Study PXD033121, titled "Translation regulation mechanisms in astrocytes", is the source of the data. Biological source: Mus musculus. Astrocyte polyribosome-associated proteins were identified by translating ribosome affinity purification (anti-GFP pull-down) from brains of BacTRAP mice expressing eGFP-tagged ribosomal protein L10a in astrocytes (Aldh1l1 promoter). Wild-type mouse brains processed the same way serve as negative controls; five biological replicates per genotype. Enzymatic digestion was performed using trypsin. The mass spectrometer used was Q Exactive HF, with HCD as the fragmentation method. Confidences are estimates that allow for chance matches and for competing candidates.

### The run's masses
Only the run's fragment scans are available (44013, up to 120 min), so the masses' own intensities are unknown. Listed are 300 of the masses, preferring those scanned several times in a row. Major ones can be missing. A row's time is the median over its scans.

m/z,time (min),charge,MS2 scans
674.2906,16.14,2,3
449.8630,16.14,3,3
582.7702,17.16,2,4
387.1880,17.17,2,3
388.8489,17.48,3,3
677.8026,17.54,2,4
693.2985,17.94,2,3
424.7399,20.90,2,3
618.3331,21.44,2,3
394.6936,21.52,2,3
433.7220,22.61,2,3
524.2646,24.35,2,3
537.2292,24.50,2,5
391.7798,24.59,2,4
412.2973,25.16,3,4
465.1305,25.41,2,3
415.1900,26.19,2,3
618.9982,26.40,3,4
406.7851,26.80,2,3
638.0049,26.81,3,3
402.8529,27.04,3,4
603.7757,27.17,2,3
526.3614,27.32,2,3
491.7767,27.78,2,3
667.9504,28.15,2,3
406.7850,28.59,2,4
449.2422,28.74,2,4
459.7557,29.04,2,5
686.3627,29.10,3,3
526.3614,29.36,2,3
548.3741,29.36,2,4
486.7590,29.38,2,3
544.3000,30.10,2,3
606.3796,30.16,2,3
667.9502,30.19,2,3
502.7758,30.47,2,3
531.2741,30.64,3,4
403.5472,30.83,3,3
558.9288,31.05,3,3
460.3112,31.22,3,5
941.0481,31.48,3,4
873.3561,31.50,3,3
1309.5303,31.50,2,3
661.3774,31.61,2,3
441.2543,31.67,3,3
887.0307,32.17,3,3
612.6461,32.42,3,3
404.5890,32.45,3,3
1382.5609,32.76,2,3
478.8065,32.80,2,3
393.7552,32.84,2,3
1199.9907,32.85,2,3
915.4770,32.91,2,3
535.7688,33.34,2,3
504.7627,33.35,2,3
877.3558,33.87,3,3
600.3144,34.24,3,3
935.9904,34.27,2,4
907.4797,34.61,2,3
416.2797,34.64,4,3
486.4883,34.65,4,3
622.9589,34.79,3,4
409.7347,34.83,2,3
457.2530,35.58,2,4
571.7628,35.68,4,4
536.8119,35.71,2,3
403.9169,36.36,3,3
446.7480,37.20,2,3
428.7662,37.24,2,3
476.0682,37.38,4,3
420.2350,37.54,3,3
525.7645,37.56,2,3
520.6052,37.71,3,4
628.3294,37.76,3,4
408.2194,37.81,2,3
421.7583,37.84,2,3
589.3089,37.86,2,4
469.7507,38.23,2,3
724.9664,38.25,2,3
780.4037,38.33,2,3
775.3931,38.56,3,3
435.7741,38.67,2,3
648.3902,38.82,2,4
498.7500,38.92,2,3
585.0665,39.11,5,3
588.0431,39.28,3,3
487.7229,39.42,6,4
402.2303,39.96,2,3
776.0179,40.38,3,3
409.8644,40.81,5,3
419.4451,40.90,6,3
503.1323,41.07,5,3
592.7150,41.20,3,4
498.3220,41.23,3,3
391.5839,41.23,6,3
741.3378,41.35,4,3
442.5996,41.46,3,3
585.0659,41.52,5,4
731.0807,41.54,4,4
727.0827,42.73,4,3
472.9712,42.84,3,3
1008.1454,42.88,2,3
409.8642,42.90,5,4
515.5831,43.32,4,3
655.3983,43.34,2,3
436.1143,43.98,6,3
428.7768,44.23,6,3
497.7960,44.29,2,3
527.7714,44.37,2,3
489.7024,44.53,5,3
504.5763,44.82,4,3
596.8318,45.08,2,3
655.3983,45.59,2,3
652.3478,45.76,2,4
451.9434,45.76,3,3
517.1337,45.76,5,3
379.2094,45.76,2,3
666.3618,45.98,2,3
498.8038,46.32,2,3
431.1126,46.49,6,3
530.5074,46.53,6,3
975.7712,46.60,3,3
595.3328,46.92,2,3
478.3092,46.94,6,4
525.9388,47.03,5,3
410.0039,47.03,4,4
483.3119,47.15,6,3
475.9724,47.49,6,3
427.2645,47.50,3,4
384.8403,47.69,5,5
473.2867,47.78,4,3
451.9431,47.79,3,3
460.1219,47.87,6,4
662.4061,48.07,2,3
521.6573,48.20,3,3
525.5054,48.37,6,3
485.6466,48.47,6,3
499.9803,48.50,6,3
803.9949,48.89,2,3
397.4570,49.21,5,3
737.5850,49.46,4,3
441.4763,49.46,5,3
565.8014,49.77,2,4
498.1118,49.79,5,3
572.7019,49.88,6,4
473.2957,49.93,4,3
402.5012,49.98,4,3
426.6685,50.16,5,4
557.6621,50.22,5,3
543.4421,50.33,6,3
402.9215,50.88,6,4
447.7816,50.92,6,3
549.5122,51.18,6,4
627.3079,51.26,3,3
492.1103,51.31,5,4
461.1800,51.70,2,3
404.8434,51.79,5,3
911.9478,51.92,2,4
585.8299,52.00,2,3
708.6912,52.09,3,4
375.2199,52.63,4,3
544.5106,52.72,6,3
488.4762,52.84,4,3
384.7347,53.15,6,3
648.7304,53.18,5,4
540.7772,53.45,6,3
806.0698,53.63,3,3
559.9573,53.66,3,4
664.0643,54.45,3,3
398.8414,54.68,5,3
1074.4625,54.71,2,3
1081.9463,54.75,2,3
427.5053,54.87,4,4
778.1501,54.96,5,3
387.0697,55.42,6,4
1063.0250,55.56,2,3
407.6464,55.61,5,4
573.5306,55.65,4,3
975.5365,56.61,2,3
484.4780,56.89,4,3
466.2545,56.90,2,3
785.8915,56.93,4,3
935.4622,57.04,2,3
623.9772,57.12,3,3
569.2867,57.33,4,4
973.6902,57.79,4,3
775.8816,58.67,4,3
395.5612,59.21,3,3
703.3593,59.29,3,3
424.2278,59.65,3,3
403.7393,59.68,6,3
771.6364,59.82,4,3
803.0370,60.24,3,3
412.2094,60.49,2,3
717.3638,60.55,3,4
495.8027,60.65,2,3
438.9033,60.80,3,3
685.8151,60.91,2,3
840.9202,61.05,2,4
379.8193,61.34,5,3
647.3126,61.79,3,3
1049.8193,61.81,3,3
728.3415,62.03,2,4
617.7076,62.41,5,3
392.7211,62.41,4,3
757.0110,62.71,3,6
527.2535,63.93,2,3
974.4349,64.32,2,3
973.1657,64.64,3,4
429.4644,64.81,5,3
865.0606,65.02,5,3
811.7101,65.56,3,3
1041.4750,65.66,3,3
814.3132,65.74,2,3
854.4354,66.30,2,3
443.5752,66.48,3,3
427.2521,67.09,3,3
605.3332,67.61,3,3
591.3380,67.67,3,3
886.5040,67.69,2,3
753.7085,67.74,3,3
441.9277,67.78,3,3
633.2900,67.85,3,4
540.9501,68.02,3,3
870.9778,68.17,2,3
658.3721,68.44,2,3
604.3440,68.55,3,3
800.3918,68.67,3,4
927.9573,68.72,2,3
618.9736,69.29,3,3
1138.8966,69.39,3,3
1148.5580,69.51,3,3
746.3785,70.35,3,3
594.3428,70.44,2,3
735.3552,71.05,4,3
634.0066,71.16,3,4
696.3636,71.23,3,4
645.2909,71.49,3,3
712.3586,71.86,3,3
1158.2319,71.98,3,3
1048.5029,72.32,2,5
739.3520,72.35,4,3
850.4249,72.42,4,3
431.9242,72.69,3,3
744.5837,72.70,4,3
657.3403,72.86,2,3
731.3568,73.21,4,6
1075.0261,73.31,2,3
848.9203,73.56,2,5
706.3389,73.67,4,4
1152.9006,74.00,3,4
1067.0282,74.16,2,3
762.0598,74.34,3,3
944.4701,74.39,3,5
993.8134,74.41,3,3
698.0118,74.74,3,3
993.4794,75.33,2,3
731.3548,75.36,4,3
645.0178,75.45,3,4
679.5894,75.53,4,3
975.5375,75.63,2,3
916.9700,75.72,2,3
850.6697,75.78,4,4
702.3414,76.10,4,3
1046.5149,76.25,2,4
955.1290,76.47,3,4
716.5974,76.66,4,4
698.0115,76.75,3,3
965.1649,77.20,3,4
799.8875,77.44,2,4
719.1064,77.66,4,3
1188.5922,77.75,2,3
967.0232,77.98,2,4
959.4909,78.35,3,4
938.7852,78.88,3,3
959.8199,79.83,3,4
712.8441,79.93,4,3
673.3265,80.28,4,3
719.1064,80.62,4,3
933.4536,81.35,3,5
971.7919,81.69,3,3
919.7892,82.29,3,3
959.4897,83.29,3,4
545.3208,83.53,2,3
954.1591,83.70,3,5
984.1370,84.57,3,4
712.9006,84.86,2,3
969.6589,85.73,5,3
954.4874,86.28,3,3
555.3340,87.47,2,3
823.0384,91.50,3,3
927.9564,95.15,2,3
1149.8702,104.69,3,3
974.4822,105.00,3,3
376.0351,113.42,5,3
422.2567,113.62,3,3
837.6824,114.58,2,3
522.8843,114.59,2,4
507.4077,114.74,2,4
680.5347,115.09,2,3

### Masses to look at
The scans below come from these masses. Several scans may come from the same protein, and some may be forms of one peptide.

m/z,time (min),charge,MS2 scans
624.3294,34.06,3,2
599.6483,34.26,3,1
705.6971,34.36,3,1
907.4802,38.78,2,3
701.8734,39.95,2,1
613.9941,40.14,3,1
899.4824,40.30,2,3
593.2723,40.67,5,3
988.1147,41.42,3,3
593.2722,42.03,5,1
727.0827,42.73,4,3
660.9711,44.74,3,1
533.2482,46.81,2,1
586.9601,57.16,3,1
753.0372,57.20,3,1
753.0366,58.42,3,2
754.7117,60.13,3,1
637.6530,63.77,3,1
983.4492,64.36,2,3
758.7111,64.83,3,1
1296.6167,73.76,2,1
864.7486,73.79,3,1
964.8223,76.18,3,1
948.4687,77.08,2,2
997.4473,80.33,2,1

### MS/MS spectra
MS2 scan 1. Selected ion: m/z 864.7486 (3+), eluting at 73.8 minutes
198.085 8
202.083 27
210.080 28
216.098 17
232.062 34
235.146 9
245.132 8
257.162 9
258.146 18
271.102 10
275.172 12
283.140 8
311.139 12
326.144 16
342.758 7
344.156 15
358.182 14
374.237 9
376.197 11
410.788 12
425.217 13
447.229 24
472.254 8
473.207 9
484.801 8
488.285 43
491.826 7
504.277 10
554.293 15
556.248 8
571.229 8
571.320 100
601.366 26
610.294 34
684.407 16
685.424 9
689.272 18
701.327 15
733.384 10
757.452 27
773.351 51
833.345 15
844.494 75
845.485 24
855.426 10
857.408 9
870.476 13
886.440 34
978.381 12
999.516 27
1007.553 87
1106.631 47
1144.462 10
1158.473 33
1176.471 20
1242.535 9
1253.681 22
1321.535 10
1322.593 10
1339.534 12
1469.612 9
Identified fragments:
- 275.172: y2
- 374.237: y3
- 488.285: y4
- 601.366: y5
- 757.452: y6
- 844.494: y7
- 1007.553: y8
- 504.277: y8++
- 1106.631: y9
- 1253.681: y10
- 216.098: b2
- 344.156: b3
- 554.293: b5
- 701.327: b6
- 1176.471: b11
- 1339.534: b12
- 257.162: y2-H2O
- 258.146: y2-NH3
- 198.085: b2-H2O
- 326.144: b3-H2O
- 1158.473: b11-H2O
- 1321.535: b12-H2O
- 1469.612: b13-NH3
- 311.139: int YF
- 358.182: int PIM(+15.99)
- 473.207: int PIM(+15.99)D
Best match: NTQPIM(+15.99)DTDGSYFVYSK(+27.99)LNVQK
Posterior probability: 90%
Could also be: none found
Protein: Ig gamma-1 chain C region secreted form (Ighg1, P01868) (or a close relative)

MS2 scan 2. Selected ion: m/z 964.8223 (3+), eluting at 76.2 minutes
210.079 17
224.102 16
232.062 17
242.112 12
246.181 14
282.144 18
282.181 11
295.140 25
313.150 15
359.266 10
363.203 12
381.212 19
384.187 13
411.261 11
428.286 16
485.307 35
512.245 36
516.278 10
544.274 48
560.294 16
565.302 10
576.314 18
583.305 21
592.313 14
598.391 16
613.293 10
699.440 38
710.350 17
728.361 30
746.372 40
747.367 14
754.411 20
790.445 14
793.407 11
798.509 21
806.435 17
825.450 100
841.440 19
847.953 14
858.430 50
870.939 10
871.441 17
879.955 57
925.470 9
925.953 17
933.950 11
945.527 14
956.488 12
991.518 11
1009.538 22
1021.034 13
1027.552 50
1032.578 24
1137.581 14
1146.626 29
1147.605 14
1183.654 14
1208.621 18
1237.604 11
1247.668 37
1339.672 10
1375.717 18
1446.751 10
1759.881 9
Identified fragments:
- 246.181: y2
- 359.266: y3
- 576.314: y5
- 790.445: y7
- 583.305: b6
- 746.372: b7
- 1027.552: b10
- 1339.672: b14
- 282.144: b3-H2O
- 565.302: b6-H2O
- 728.361: b7-H2O
- 1009.538: b10-H2O
Best match: TTPPSVYPLAPGSAAQTNSM(+31.99)VTLGC(+57.02)LVK
Posterior probability: 40%
Could also be: none found
Protein: Ig gamma-1 chain C region secreted form (Ighg1, P01868), if the peptide is right

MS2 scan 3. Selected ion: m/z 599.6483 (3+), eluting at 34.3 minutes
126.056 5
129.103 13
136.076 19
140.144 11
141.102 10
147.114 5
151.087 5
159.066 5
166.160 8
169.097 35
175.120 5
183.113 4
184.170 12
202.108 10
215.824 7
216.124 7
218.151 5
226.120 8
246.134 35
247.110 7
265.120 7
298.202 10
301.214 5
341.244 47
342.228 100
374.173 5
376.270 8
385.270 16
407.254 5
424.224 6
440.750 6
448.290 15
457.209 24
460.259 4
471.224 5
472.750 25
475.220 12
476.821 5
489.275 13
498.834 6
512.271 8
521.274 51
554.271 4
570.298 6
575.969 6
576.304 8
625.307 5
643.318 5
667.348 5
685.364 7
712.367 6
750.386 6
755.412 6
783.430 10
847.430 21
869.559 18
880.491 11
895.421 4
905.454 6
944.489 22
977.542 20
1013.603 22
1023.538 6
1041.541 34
Identified fragments:
- 147.114: y1
- 218.151: y2
- 750.386: y6
- 847.430: y7
- 424.224: y7++
- 944.489: y8
- 472.750: y8++
- 1041.541: y9
- 521.274: y9++
- 575.969: y15+++
- 169.097: b2
- 643.318: b6
- 129.103: y1-H2O
- 880.491: y8-CH4SO
- 440.750: y8-CH4SO++
- 977.542: y9-CH4SO
- 1023.538: y9-H2O
- 489.275: y9-CH4SO++
- 512.271: y9-H2O++
- 151.087: b2-H2O
- 625.307: b6-H2O
- 141.102: a2
- 374.173: int Q(-17.03)VY
- 471.224: int PQ(-17.03)VY
- 475.220: int Q(-17.03)VYT
- 685.364: int PQ(-17.03)VYTI
- 136.076: imm(Y)
- 576.304: y15+++ M+1
Best match: APQ(-17.03)VYTIPPPKEQM(+15.99)AK
Posterior probability: 70%
Could also be: none found
Protein: Ig gamma-1 chain C region secreted form (Ighg1, P01868), if the peptide is right

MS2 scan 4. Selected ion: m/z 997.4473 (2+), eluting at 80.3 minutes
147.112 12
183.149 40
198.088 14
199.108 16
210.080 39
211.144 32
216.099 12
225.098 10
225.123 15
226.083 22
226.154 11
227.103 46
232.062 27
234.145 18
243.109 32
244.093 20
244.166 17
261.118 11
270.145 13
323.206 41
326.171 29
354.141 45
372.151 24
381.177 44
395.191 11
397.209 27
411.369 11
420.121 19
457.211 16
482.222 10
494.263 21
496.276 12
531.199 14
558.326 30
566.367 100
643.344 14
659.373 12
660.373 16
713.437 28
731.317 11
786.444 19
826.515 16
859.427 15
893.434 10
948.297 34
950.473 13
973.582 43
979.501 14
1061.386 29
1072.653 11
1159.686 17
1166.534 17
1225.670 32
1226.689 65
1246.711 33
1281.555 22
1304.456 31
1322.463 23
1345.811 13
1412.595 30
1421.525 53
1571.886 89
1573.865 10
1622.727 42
Identified fragments:
- 147.112: y1
- 234.145: y2
- 397.209: y3
- 496.276: y4
- 643.344: y5
- 893.434: y7
- 950.473: y8
- 1166.534: y10
- 1281.555: y11
- 1412.595: y12
- 1622.727: y14
- 244.093: b2
- 372.151: b3
- 226.083: b2-H2O
- 354.141: b3-H2O
- 216.099: a2
- 457.211: int PIMD
Best match: (+27.99)-NTQPIMDTDGSYFVYSK
Posterior probability: 85%
Could also be: none found
Protein: Ig gamma-1 chain C region secreted form (Ighg1, P01868) (or a close relative)

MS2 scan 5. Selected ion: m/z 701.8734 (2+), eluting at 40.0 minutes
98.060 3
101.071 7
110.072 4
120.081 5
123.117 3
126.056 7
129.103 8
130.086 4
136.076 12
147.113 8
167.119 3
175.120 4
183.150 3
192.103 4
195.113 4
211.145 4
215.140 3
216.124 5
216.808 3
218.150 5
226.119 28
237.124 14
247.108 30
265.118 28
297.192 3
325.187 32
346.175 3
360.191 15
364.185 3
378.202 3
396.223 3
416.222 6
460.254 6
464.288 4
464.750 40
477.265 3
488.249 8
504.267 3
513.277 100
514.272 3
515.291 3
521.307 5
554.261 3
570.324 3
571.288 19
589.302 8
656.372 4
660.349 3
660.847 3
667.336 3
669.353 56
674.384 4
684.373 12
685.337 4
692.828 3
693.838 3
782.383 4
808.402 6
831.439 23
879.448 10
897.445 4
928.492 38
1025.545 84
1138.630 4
Identified fragments:
- 147.113: y1
- 218.150: y2
- 831.439: y7
- 416.222: y7++
- 928.492: y8
- 464.750: y8++
- 1025.545: y9
- 513.277: y9++
- 1138.630: y10
- 265.118: b2
- 378.202: b3
- 129.103: y1-H2O
- 130.086: y1-NH3
- 504.267: y9-H2O++
- 247.108: b2-H2O
- 360.191: b3-H2O
- 237.124: a2
- 167.119: int PP-CO
- 183.150: int IP-CO
- 195.113: int PP
- 211.145: int IP
- 215.140: int TI
- 685.337: int PKEQMA
- 101.071: imm(Q)
- 136.076: imm(Y)
Best match: YTIPPPKEQMAK
Posterior probability: 99%
Could also be: none found
Protein: Ig gamma-1 chain C region secreted form (Ighg1, P01868)

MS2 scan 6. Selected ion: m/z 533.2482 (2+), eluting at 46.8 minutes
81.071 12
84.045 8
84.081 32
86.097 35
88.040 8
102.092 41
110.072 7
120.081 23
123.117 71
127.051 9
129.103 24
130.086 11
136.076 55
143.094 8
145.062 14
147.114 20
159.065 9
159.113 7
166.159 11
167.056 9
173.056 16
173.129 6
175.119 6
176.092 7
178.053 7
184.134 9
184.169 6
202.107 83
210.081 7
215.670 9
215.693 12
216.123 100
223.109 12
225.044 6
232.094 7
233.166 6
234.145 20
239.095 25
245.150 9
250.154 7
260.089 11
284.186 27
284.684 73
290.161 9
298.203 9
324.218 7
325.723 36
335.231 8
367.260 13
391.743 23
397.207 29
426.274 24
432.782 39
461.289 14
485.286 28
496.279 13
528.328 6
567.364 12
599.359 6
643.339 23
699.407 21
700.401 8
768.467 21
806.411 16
Relative to scan 4, this peptide measures about 928.40 Da lighter. The peaks in common include scan 4's y1, y2, y3, y4 and y5.
Identified fragments:
- 147.114: y1
- 234.145: y2
- 397.207: y3
- 496.279: y4
- 643.339: y5
- 806.411: y6
- 173.056: b2
- 260.089: b3
- 129.103: y1-H2O
- 130.086: y1-NH3
- 88.040: a1
- 145.062: a2
- 232.094: a3
- 84.081: imm(K-NH3)
- 120.081: imm(F)
- 136.076: imm(Y)
Best match: DGSYFVYSK
Posterior probability: 99%
Could also be: none found
Protein: Ig gamma-1 chain C region secreted form (Ighg1, P01868) (or a close relative)

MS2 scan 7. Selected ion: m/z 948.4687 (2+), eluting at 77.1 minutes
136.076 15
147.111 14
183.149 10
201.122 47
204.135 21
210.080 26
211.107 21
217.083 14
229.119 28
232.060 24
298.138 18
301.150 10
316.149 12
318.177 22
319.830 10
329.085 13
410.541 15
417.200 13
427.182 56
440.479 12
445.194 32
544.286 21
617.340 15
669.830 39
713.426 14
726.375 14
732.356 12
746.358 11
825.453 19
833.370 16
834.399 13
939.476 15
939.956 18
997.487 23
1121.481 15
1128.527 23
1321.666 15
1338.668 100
Identified fragments:
- 147.111: y1
- 204.135: y2
- 318.177: y3
- 617.340: y5
- 732.356: y6
- 997.487: y8
- 1128.527: y9
- 1338.668: y11
- 669.830: y11++
- 726.375: y12++
- 834.399: y14++
- 229.119: b2
- 316.149: b3
- 445.194: b4
- 301.150: y3-NH3
- 211.107: b2-H2O
- 298.138: b3-H2O
- 427.182: b4-H2O
- 201.122: a2
- 417.200: a4
- 939.476: precursor-H2O++
- 939.956: precursor-NH3++
- 217.083: int SE
Best match: (+42.01)-SVSELPIMHQDWLNGK
Posterior probability: 90%
Could also be: none found
Protein: Ig gamma-1 chain C region secreted form (Ighg1, P01868)

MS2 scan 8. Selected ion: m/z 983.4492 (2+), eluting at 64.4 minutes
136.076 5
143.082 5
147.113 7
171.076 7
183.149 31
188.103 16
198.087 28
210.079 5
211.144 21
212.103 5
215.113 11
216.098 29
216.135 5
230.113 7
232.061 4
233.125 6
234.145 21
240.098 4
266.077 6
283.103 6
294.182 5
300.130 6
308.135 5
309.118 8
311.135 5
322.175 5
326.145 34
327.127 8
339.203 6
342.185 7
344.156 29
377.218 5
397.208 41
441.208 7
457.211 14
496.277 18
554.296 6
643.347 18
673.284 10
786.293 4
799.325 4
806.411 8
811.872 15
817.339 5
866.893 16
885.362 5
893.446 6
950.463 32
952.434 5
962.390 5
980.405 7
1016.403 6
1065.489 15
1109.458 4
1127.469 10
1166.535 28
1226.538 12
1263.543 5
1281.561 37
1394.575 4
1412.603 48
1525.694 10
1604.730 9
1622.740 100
Against scan 4, the neutral mass is about 28.00 Da lighter. Shared peaks include that scan's y4, y5, y7, y8, y10, y11, y12 and y14. Shifted by that mass: that scan's b2 to 216.098, b3 to 344.156.
Identified fragments:
- 147.113: y1
- 234.145: y2
- 397.208: y3
- 496.277: y4
- 643.347: y5
- 806.411: y6
- 893.446: y7
- 950.463: y8
- 1065.489: y9
- 1166.535: y10
- 1281.561: y11
- 1412.603: y12
- 1525.694: y13
- 1622.740: y14
- 811.872: y14++
- 216.098: b2
- 344.156: b3
- 441.208: b4
- 554.296: b5
- 216.135: y2-H2O
- 1263.543: y11-H2O
- 1604.730: y14-H2O
- 866.893: y15-H2O++
- 198.087: b2-H2O
- 326.145: b3-H2O
- 327.127: b3-NH3
- 188.103: a2
- 183.149: int PI-CO
- 211.144: int PI
- 212.103: int TQ-H2O
- 230.113: int TQ
- 339.203: int QPI
- 342.185: int PIM
- 457.211: int PIMD
- 673.284: int PIMDTD
- 136.076: imm(Y)
Best match: NTQPIMDTDGSYFVYSK
Posterior probability: 99%
Could also be: none found
Protein: Ig gamma-1 chain C region secreted form (Ighg1, P01868) (or a close relative)

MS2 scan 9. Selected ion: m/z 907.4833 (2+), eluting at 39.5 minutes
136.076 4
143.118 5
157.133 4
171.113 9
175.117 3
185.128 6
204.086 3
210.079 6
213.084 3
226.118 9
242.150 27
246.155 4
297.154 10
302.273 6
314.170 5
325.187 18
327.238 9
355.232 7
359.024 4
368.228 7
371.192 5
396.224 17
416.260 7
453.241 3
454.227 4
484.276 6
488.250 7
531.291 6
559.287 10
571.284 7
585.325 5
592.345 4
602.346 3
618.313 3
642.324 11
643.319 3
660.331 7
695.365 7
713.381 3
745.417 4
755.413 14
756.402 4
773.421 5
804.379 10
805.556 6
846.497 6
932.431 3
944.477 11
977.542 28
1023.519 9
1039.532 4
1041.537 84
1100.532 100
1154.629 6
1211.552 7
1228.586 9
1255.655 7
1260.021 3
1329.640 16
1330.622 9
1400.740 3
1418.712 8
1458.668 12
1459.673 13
Identified fragments:
- 944.477: y8
- 1041.537: y9
- 1154.629: y10
- 1255.655: y11
- 1418.712: y12
- 297.154: b3
- 396.224: b4
- 559.287: b5
- 660.331: b6
- 773.421: b7
- 977.542: y9-CH4SO
- 1023.519: y9-H2O
- 1400.740: y12-H2O
- 642.324: b6-H2O
- 643.319: b6-NH3
- 755.413: b7-H2O
- 756.402: b7-NH3
- 368.228: a4
- 531.291: a5
- 745.417: a7
- 325.187: int PQV
- 488.250: int PQVY
- 136.076: imm(Y)
Best match: APQVYTIPPPKEQM(+15.99)AK
Posterior probability: 40%
Could also be: none found
Protein: Ig gamma-1 chain C region secreted form (Ighg1, P01868), if the peptide is right

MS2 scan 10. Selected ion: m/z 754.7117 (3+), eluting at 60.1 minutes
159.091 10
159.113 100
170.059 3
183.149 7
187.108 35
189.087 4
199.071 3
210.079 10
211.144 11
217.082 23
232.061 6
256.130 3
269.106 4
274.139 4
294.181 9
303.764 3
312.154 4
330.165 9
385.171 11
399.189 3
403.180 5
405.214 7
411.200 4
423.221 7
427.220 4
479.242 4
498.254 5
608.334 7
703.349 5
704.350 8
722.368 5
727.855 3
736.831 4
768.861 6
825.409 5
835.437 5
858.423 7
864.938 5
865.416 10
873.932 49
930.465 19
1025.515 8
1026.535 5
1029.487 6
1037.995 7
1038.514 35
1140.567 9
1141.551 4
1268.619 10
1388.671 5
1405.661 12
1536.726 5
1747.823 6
Identified fragments:
- 294.181: y2
- 423.221: y3
- 608.334: y5
- 1140.567: y9
- 1268.619: y10
- 1405.661: y11
- 703.349: y11++
- 1536.726: y12
- 768.861: y12++
- 825.409: y13++
- 873.932: y14++
- 930.465: y15++
- 1038.514: y17++
- 187.108: b2
- 274.139: b3
- 403.180: b4
- 405.214: y3-H2O
- 1388.671: y11-NH3
- 864.938: y14-H2O++
- 865.416: y14-NH3++
- 256.130: b3-H2O
- 385.171: b4-H2O
- 498.254: b5-H2O
- 159.113: a2
- 183.149: int LP-CO
- 189.087: int SE-CO
- 199.071: int SE-H2O
- 211.144: int LP
- 217.082: int SE
- 269.106: int MH
- 312.154: int SEL-H2O
- 330.165: int SEL
- 427.220: int SELP
- 479.242: int PIMH
- 159.091: imm(W)
Best match: SVSELPIMHQDW(+3.99)LNGKEFK
Posterior probability: 85%
Could also be: none found
Protein: Ig gamma-1 chain C region secreted form (Ighg1, P01868)

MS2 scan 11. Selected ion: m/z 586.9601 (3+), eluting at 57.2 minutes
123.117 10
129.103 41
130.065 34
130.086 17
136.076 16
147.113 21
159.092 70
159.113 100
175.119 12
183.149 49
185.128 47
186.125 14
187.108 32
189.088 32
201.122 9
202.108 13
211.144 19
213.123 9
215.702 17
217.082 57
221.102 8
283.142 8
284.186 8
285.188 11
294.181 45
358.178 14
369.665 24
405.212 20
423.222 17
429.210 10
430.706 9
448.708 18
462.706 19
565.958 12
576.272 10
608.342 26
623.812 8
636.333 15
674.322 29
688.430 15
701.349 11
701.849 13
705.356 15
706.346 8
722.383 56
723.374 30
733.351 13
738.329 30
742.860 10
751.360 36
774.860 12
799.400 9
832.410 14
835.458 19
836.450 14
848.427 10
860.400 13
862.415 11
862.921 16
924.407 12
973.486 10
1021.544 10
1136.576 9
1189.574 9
Compared with scan 10, this peptide measures about 503.25 Da lighter. Recurring here: that scan's y2, y3 and y5.
Identified fragments:
- 147.113: y1
- 294.181: y2
- 423.222: y3
- 608.342: y5
- 722.383: y6
- 835.458: y7
- 1021.544: y8
- 1136.576: y9
- 701.349: y11++
- 774.860: y12++
- 211.144: b2
- 358.178: b3
- 738.329: b6
- 369.665: b6++
- 924.407: b7
- 462.706: b7++
- 576.272: b9++
- 733.351: b12++
- 129.103: y1-H2O
- 130.086: y1-NH3
- 405.212: y3-H2O
- 705.356: y6-NH3
- 623.812: y10-H2O++
- 674.322: b6-CH4SO
- 860.400: b7-CH4SO
- 973.486: b8-CH4SO
- 183.149: a2
- 186.125: int GK
- 429.210: int NGKE
- 159.092: imm(W)
- 701.849: y11++ M+1
Best match: PIM(+15.99)HQDWLNGKEFK
Posterior probability: 99%
Could also be: none found
Protein: Ig gamma-1 chain C region secreted form (Ighg1, P01868)

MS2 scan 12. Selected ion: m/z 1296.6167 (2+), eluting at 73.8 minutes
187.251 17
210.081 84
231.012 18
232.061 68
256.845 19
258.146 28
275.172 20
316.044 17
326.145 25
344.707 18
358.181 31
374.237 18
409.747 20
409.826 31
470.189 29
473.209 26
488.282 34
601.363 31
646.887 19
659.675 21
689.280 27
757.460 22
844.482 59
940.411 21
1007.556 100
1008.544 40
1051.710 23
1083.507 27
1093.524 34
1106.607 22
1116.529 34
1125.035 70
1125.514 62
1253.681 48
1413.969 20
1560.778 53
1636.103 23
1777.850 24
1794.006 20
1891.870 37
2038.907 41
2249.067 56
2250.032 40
Same neutral mass as scan 1, at another charge and at about the same time. Shared peaks include scan 1's y3, y4, y5, y6, y7, y8, y9 and y10.
Identified fragments:
- 275.172: y2
- 374.237: y3
- 488.282: y4
- 601.363: y5
- 757.460: y6
- 844.482: y7
- 1007.556: y8
- 1106.607: y9
- 1253.681: y10
- 1560.778: y13
- 1891.870: y16
- 2038.907: y17
- 2249.067: y19
- 1125.035: y19++
- 258.146: y2-NH3
- 1116.529: y19-NH3++
- 326.145: b3-H2O
- 689.280: int PIM(+15.99)DTD
Best match: NTQPIM(+15.99)DTDGSYFVYSK(+27.99)LNVQK
Posterior probability: 85%
Could also be: none found
Protein: Ig gamma-1 chain C region secreted form (Ighg1, P01868) (or a close relative)

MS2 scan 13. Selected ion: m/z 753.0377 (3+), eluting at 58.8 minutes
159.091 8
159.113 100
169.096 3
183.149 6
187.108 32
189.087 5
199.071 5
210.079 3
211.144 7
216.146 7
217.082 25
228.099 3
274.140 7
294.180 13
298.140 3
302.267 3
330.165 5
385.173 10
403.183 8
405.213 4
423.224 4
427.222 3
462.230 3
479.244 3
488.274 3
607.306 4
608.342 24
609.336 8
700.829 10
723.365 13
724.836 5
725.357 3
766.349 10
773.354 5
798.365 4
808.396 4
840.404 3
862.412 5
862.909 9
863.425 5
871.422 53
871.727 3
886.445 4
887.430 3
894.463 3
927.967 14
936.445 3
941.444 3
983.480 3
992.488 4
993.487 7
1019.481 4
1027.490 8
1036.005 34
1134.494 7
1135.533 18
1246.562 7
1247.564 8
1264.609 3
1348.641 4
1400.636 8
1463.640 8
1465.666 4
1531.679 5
Identified fragments: no ion series assigned
Best match: not identified

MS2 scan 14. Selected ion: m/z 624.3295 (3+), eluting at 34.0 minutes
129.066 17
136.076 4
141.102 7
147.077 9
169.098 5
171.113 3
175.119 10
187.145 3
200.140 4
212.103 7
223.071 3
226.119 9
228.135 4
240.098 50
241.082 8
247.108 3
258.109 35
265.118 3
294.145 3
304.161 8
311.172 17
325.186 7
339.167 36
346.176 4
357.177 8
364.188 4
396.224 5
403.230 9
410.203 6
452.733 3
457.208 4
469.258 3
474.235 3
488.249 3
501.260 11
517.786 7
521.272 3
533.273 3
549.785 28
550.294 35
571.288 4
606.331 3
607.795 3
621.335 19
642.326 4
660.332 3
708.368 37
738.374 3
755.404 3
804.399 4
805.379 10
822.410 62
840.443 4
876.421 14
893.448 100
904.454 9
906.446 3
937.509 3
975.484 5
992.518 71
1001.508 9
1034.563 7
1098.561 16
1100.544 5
Identified fragments:
- 904.454: y7
- 452.733: y7++
- 1001.508: y8
- 501.260: y8++
- 1098.561: y9
- 549.785: y9++
- 606.331: y10++
- 738.374: y12++
- 169.098: b2
- 396.224: b4
- 660.332: b6
- 200.140: y2-H2O
- 937.509: y8-CH4SO
- 469.258: y8-CH4SO++
- 1034.563: y9-CH4SO
- 517.786: y9-CH4SO++
- 642.326: b6-H2O
- 755.404: b7-H2O
- 141.102: a2
- 136.076: imm(Y)
Best match: APQVYTIPPPKE(+57.02)QM(+15.99)AK
Posterior probability: 25%
Could also be: APQVYTIPPPK(+57.02)EQM(+15.99)AK [15%]
The peaks do not settle the modification site.
Protein: Ig gamma-1 chain C region secreted form (Ighg1, P01868), if the peptide is right

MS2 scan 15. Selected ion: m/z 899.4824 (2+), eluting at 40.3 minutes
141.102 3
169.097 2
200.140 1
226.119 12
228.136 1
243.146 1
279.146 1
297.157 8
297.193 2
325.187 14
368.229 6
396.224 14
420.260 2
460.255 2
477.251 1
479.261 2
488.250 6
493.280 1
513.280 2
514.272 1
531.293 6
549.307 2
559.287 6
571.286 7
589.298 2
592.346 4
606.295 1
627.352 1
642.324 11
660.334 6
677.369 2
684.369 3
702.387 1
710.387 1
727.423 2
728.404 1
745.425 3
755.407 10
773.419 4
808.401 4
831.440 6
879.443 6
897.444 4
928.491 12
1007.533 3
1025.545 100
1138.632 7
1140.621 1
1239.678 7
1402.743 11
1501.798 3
Against scan 5, this peptide measures about 395.22 Da heavier. Shared peaks include that scan's y7, y8, y9, y9++ and y10. Moved by the same mass: that scan's b2 to 660.334 (b6 here), b3 to 773.419 (b7 here).
Identified fragments:
- 477.251: y4
- 606.295: y5
- 831.440: y7
- 928.491: y8
- 1025.545: y9
- 513.280: y9++
- 1138.632: y10
- 1239.678: y11
- 1402.743: y12
- 1501.798: y13
- 169.097: b2
- 297.157: b3
- 396.224: b4
- 559.287: b5
- 660.334: b6
- 773.419: b7
- 200.140: y2-H2O
- 1007.533: y9-H2O
- 279.146: b3-H2O
- 642.324: b6-H2O
- 755.407: b7-H2O
- 141.102: a2
- 368.229: a4
- 531.293: a5
- 745.425: a7
- 226.119: int PQ
- 228.136: int QV
- 325.187: int PQV
- 420.260: int PPPK
- 488.250: int PQVY
- 549.307: int PPPKE
- 589.298: int PQVYT
- 702.387: int PQVYTI
Best match: APQVYTIPPPKEQMAK
Posterior probability: 99%
Could also be: none found
Protein: Ig gamma-1 chain C region secreted form (Ighg1, P01868)

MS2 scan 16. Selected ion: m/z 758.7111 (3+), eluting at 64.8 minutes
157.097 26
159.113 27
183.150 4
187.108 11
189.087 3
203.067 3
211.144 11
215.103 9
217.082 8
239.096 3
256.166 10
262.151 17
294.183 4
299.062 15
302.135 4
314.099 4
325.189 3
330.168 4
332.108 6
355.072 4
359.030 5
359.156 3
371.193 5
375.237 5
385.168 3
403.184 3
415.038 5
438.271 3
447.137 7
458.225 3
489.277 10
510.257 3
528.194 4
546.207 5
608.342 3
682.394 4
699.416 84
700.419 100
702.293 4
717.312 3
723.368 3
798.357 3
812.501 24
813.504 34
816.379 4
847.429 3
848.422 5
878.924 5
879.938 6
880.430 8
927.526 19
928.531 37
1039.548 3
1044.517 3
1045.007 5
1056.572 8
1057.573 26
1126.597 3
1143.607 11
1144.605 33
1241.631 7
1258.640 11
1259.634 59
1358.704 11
Identified fragments: no ion series assigned
Best match: unassigned

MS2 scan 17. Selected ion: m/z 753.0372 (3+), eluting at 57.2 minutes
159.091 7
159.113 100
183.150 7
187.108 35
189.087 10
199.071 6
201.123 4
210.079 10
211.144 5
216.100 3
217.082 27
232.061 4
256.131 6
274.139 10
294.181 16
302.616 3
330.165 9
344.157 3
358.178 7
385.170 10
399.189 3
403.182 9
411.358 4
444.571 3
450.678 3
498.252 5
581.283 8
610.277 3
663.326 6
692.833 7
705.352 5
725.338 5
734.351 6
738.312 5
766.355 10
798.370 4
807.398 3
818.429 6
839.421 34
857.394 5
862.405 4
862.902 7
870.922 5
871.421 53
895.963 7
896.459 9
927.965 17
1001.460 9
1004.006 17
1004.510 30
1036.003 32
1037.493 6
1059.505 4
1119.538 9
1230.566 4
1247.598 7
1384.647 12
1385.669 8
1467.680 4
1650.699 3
Compared with scan 10, this peptide measures about 5.02 Da lighter. Shared peaks include that scan's b2, b3, b4 and y2. Shifted by that mass, divided by the ion's charge: that scan's y12++ to 766.355, y14++ to 871.421, y15++ to 927.965, y17++ to 1036.003.
Identified fragments:
- 294.181: y2
- 705.352: y6
- 818.429: y7
- 1004.510: y8
- 1119.538: y9
- 1247.598: y10
- 1384.647: y11
- 692.833: y11++
- 766.355: y12++
- 871.421: y14++
- 927.965: y15++
- 1036.003: y17++
- 187.108: b2
- 274.139: b3
- 403.182: b4
- 1230.566: y10-NH3
- 734.351: y12-CH4SO++
- 839.421: y14-CH4SO++
- 862.405: y14-H2O++
- 862.902: y14-NH3++
- 895.963: y15-CH4SO++
- 1004.006: y17-CH4SO++
- 256.131: b3-H2O
- 385.170: b4-H2O
- 498.252: b5-H2O
- 159.113: a2
- 183.150: int LP-CO
- 189.087: int SE-CO
- 199.071: int SE-H2O
- 211.144: int LP
- 217.082: int SE
- 330.165: int SEL
- 358.178: int PIM(+15.99)
- 159.091: imm(W)
- 896.459: y15-CH4SO++ M+1
Best match: SVSELPIM(+15.99)HQDWLN(-17.03)GKEFK
Posterior probability: 70%
Could also be: none found
Protein: Ig gamma-1 chain C region secreted form (Ighg1, P01868), if the peptide is right

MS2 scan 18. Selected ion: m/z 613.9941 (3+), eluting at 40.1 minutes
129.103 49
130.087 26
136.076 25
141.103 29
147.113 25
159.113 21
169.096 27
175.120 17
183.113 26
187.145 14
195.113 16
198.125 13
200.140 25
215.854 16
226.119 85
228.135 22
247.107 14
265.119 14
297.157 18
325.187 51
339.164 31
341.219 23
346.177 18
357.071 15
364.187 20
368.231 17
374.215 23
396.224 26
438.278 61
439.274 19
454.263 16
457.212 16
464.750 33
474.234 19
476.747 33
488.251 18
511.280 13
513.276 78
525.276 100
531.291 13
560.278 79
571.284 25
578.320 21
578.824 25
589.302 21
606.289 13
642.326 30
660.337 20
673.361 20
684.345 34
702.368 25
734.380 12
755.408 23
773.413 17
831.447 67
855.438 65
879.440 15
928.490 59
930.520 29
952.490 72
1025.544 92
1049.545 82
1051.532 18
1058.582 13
Identified fragments: no ion series assigned
Best match: no confident match

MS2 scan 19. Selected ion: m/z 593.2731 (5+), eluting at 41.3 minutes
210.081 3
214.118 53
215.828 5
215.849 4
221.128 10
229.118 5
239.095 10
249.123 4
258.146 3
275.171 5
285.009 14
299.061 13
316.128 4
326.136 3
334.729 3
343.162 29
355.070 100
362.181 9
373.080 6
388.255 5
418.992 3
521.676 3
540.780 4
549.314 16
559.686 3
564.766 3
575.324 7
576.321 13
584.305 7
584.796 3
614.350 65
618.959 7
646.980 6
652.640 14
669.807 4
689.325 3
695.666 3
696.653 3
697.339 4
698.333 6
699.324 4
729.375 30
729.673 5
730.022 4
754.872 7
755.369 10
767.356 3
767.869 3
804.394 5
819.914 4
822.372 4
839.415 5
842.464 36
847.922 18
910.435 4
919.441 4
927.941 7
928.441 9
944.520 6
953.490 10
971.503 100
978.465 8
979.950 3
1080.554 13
Identified fragments:
- 822.372: y6
- 698.333: y11++
- 754.872: y12++
- 804.394: y13++
- 847.922: y14++
- 927.941: y15++
- 618.959: y15+++
- 978.465: y16++
- 652.640: y16+++
- 258.146: y2-H2O
- 689.325: y11-H2O++
- 839.415: y14-NH3++
- 919.441: y15-NH3++
- 755.369: y12++ M+1
- 928.441: y15++ M+1
Best match: SNWEAGNTFTC(+57.02)SVLHEGLHNHH(+57.02)TEK
Posterior probability: 15%
Could also be: SNWEAGNTFTC(+57.02)SVLHEGLHNH(+57.02)HTEK [15%]
The peaks do not settle the modification site.
Protein: Ig gamma-1 chain C region secreted form (Ighg1, P01868), if the peptide is right

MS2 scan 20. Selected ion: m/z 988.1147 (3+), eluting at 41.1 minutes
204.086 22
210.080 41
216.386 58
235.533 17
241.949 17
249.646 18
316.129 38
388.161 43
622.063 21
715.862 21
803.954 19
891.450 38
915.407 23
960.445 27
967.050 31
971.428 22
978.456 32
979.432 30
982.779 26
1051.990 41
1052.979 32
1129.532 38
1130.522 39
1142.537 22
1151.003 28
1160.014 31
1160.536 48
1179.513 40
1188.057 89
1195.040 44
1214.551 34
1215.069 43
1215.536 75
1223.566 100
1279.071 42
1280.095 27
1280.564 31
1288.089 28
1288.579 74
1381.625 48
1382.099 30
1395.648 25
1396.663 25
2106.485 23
Identified fragments:
- 1395.648: y11
- 978.456: y16++
- 1051.990: y17++
- 1188.057: y20++
- 1223.566: y21++
- 1288.089: y22++
- 388.161: b3
- 1214.551: y21-H2O++
- 1279.071: y22-H2O++
- 1396.663: y11 M+1
Best match: SNWEAGNTFTC(+57.02)SVLHEGLHNHHTE(+57.02)K
Posterior probability: 10%
Could also be: SNWEAGNTFTC(+57.02)SVLHEGLHNH(+57.02)HTEK [10%]; SNWEAGNTFTC(+57.02)SVLHEGLHNHH(+57.02)TEK [10%]; SNWEAGNTFTC(+57.02)SVLHEGLH(+57.02)NHHTEK [10%]
The peaks do not settle the modification site.
Protein: Ig gamma-1 chain C region secreted form (Ighg1, P01868), if the peptide is right

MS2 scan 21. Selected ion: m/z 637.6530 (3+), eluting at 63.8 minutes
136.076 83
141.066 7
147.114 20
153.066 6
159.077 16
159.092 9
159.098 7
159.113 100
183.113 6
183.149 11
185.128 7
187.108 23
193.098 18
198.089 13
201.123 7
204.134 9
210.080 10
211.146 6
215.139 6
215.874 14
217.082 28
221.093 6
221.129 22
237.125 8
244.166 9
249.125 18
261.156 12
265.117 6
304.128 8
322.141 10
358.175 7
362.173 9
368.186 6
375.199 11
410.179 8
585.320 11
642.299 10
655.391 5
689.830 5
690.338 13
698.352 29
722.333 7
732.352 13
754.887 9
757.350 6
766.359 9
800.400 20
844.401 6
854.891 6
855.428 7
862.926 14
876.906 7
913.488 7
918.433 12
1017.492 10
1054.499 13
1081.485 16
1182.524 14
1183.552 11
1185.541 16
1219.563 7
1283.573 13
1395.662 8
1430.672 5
Identified fragments:
- 204.134: y1
- 261.156: y2
- 375.199: y3
- 1054.499: y8
- 1185.541: y9
- 698.352: y11++
- 754.887: y12++
- 862.926: y14++
- 187.108: b2
- 358.175: y3-NH3
- 689.830: y11-NH3++
- 1219.563: b11-H2O
- 159.113: a2
- 722.333: int PIMHQD
- 159.092: imm(W)
Best match: SVSELPIMHQDWLNGK(+57.02)
Posterior probability: 30%
Could also be: none found
Protein: Ig gamma-1 chain C region secreted form (Ighg1, P01868), if the peptide is right

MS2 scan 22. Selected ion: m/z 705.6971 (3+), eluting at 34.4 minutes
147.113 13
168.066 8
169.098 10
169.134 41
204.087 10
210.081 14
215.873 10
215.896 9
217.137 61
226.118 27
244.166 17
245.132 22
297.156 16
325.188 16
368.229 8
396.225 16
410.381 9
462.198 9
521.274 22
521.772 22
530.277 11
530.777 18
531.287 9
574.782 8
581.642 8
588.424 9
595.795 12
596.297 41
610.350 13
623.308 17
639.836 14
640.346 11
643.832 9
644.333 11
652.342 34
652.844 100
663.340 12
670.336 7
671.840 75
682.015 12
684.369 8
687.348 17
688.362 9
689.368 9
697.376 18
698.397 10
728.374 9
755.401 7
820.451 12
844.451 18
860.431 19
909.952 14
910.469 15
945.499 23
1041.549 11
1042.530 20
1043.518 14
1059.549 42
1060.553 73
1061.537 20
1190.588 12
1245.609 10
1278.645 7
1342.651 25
Identified fragments:
- 147.113: y1
- 574.782: y9++
- 1245.609: y10
- 623.308: y10++
- 1342.651: y11
- 671.840: y11++
- 728.374: y12++
- 860.431: y14++
- 909.952: y15++
- 682.015: y17+++
- 169.098: b2
- 297.156: b3
- 396.225: b4
- 639.836: y11-CH4SO++
- 755.401: b7-H2O
- 652.844: b12-NH3++
- 368.229: a4
- 325.188: int PQV
Best match: APQVYTIPPPKEQM(+15.99)AK(+58.01)DK
Posterior probability: 20%
Could also be: APQVYTIPPPK(+58.01)EQM(+15.99)AKDK [15%]
The peaks do not settle the modification site.
Protein: Ig gamma-1 chain C region secreted form (Ighg1, P01868), if the peptide is right

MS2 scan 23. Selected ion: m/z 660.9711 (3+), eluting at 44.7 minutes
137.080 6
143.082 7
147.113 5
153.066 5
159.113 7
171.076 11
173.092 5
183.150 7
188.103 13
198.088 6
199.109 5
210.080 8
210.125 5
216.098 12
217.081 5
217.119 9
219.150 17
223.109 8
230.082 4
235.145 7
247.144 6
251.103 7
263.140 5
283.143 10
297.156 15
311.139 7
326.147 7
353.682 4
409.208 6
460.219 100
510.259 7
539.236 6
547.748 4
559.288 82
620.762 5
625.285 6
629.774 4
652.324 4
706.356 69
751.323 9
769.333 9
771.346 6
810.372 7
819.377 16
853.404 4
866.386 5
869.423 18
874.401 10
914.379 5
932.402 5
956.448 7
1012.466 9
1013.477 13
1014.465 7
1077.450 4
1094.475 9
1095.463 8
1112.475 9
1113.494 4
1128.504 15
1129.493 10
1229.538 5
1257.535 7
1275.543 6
Identified fragments: no ion series assigned
Best match: unidentified

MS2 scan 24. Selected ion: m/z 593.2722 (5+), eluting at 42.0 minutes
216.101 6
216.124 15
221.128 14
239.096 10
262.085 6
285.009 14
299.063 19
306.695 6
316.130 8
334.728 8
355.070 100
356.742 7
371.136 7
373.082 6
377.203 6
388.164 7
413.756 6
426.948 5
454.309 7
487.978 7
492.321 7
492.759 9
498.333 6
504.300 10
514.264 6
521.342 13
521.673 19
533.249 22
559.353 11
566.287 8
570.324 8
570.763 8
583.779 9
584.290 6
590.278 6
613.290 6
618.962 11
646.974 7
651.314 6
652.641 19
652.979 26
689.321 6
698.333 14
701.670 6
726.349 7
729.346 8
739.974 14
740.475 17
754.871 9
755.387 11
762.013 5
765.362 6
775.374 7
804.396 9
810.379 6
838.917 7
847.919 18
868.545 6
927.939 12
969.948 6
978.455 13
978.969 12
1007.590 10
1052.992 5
Identified fragments:
- 377.203: y3
- 514.264: y4
- 651.314: y5
- 765.362: y6
- 698.333: y11++
- 754.871: y12++
- 804.396: y13++
- 847.919: y14++
- 927.939: y15++
- 618.962: y15+++
- 978.455: y16++
- 652.641: y16+++
- 701.670: y17+++
- 388.164: b3
- 689.321: y11-H2O++
- 838.917: y14-H2O++
- 969.948: y16-NH3++
- 371.136: b3-NH3
- 652.979: y16+++ M+1
Best match: SNWEAGNTFTC(+57.02)SVLHE(+57.02)GLHNHHTEK
Posterior probability: 25%
Could also be: SNWEAGNTFTC(+57.02)SVLHEGLH(+57.02)NHHTEK [25%]; SNWEAGNTFTC(+57.02)SVLH(+57.02)EGLHNHHTEK [20%]
The peaks do not settle the modification site.
Protein: Ig gamma-1 chain C region secreted form (Ighg1, P01868), if the peptide is right

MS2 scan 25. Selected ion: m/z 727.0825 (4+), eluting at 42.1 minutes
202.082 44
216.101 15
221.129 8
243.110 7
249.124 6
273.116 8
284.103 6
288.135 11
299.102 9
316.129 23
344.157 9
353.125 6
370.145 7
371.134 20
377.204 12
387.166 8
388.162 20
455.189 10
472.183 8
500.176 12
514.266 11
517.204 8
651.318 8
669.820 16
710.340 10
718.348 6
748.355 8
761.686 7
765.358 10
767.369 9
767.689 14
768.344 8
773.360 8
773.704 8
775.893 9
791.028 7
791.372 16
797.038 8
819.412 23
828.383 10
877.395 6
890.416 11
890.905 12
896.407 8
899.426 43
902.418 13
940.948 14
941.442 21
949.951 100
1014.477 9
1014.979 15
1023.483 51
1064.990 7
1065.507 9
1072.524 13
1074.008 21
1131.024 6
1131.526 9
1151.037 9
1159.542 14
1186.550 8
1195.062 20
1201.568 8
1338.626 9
Identified fragments:
- 377.204: y3
- 514.266: y4
- 651.318: y5
- 765.358: y6
- 902.418: y7
- 1072.524: y9
- 1201.568: y10
- 1338.626: y11
- 669.820: y11++
- 775.893: y13++
- 819.412: y14++
- 899.426: y15++
- 949.951: y16++
- 1023.483: y17++
- 1074.008: y18++
- 1131.024: y19++
- 1159.542: y20++
- 773.360: y20+++
- 1195.062: y21++
- 797.038: y21+++
- 202.082: b2
- 388.162: b3
- 517.204: b4
- 877.395: b23+++
- 249.124: y4-NH3++
- 767.369: y13-NH3++
- 890.416: y15-H2O++
- 890.905: y15-NH3++
- 940.948: y16-H2O++
- 941.442: y16-NH3++
- 1014.477: y17-H2O++
- 1014.979: y17-NH3++
- 1064.990: y18-H2O++
- 1065.507: y18-NH3++
- 1151.037: y20-NH3++
- 1186.550: y21-NH3++
- 370.145: b3-H2O
- 371.134: b3-NH3
- 500.176: b4-NH3
- 243.110: int AGN
- 288.135: int WE-CO
- 316.129: int WE
- 344.157: int AGNT
- 387.166: int WEA
- 1131.526: y19++ M+1
Best match: SNWEAGNTFTC(+57.02)SVLHEGLHNHHTEK
Posterior probability: 99%
Could also be: none found
Protein: Ig gamma-1 chain C region secreted form (Ighg1, P01868)

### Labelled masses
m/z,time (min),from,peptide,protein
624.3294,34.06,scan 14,APQVYTIPPPKE(+57.02)QM(+15.99)AK (only a guess),"Ighg1, if the peptide is right"
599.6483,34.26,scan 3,APQ(-17.03)VYTIPPPKEQM(+15.99)AK (uncertain),"Ighg1, if the peptide is right"
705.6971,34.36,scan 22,APQVYTIPPPKEQM(+15.99)AK(+58.01)DK (only a guess),"Ighg1, if the peptide is right"
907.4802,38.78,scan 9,APQVYTIPPPKEQM(+15.99)AK (only a guess),"Ighg1, if the peptide is right"
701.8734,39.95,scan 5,YTIPPPKEQMAK,Ighg1
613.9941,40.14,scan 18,not assigned,-
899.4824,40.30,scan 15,APQVYTIPPPKEQMAK,Ighg1
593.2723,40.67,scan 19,SNWEAGNTFTC(+57.02)SVLHEGLHNHH(+57.02)TEK (only a guess),"Ighg1, if the peptide is right"
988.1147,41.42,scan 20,SNWEAGNTFTC(+57.02)SVLHEGLHNHHTE(+57.02)K (only a guess),"Ighg1, if the peptide is right"
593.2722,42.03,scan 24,SNWEAGNTFTC(+57.02)SVLHE(+57.02)GLHNHHTEK (only a guess),"Ighg1, if the peptide is right"
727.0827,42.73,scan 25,SNWEAGNTFTC(+57.02)SVLHEGLHNHHTEK,Ighg1
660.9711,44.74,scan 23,not assigned,-
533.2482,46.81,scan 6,DGSYFVYSK,Ighg1 (or a close relative)
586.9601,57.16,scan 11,PIM(+15.99)HQDWLNGKEFK,Ighg1
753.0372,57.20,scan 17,SVSELPIM(+15.99)HQDWLN(-17.03)GKEFK (uncertain),"Ighg1, if the peptide is right"
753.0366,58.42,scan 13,not assigned,-
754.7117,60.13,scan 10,SVSELPIMHQDW(+3.99)LNGKEFK,Ighg1
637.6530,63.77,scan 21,SVSELPIMHQDWLNGK(+57.02) (only a guess),"Ighg1, if the peptide is right"
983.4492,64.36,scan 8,NTQPIMDTDGSYFVYSK,Ighg1 (or a close relative)
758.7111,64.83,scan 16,not assigned,-
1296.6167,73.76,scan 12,NTQPIM(+15.99)DTDGSYFVYSK(+27.99)LNVQK,Ighg1 (or a close relative)
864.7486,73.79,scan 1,NTQPIM(+15.99)DTDGSYFVYSK(+27.99)LNVQK,Ighg1 (or a close relative)
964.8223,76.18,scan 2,TTPPSVYPLAPGSAAQTNSM(+31.99)VTLGC(+57.02)LVK (only a guess),"Ighg1, if the peptide is right"
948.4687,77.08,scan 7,(+42.01)-SVSELPIMHQDWLNGK,Ighg1
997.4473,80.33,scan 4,(+27.99)-NTQPIMDTDGSYFVYSK,Ighg1 (or a close relative)

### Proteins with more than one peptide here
- Scans 1, 4, 5, 6, 7, 8, 10, 11, 12, 15 and 25: 9 peptides of Ig gamma-1 chain C region secreted form (Ighg1, P01868). These scans cover residues 179-197, 222-237 and 270-316 of its 324 residues. 3 of the peptides could also come from a close relative. Scans 2, 3, 9, 14, 17, 19, 20, 21, 22 and 24 may belong here too.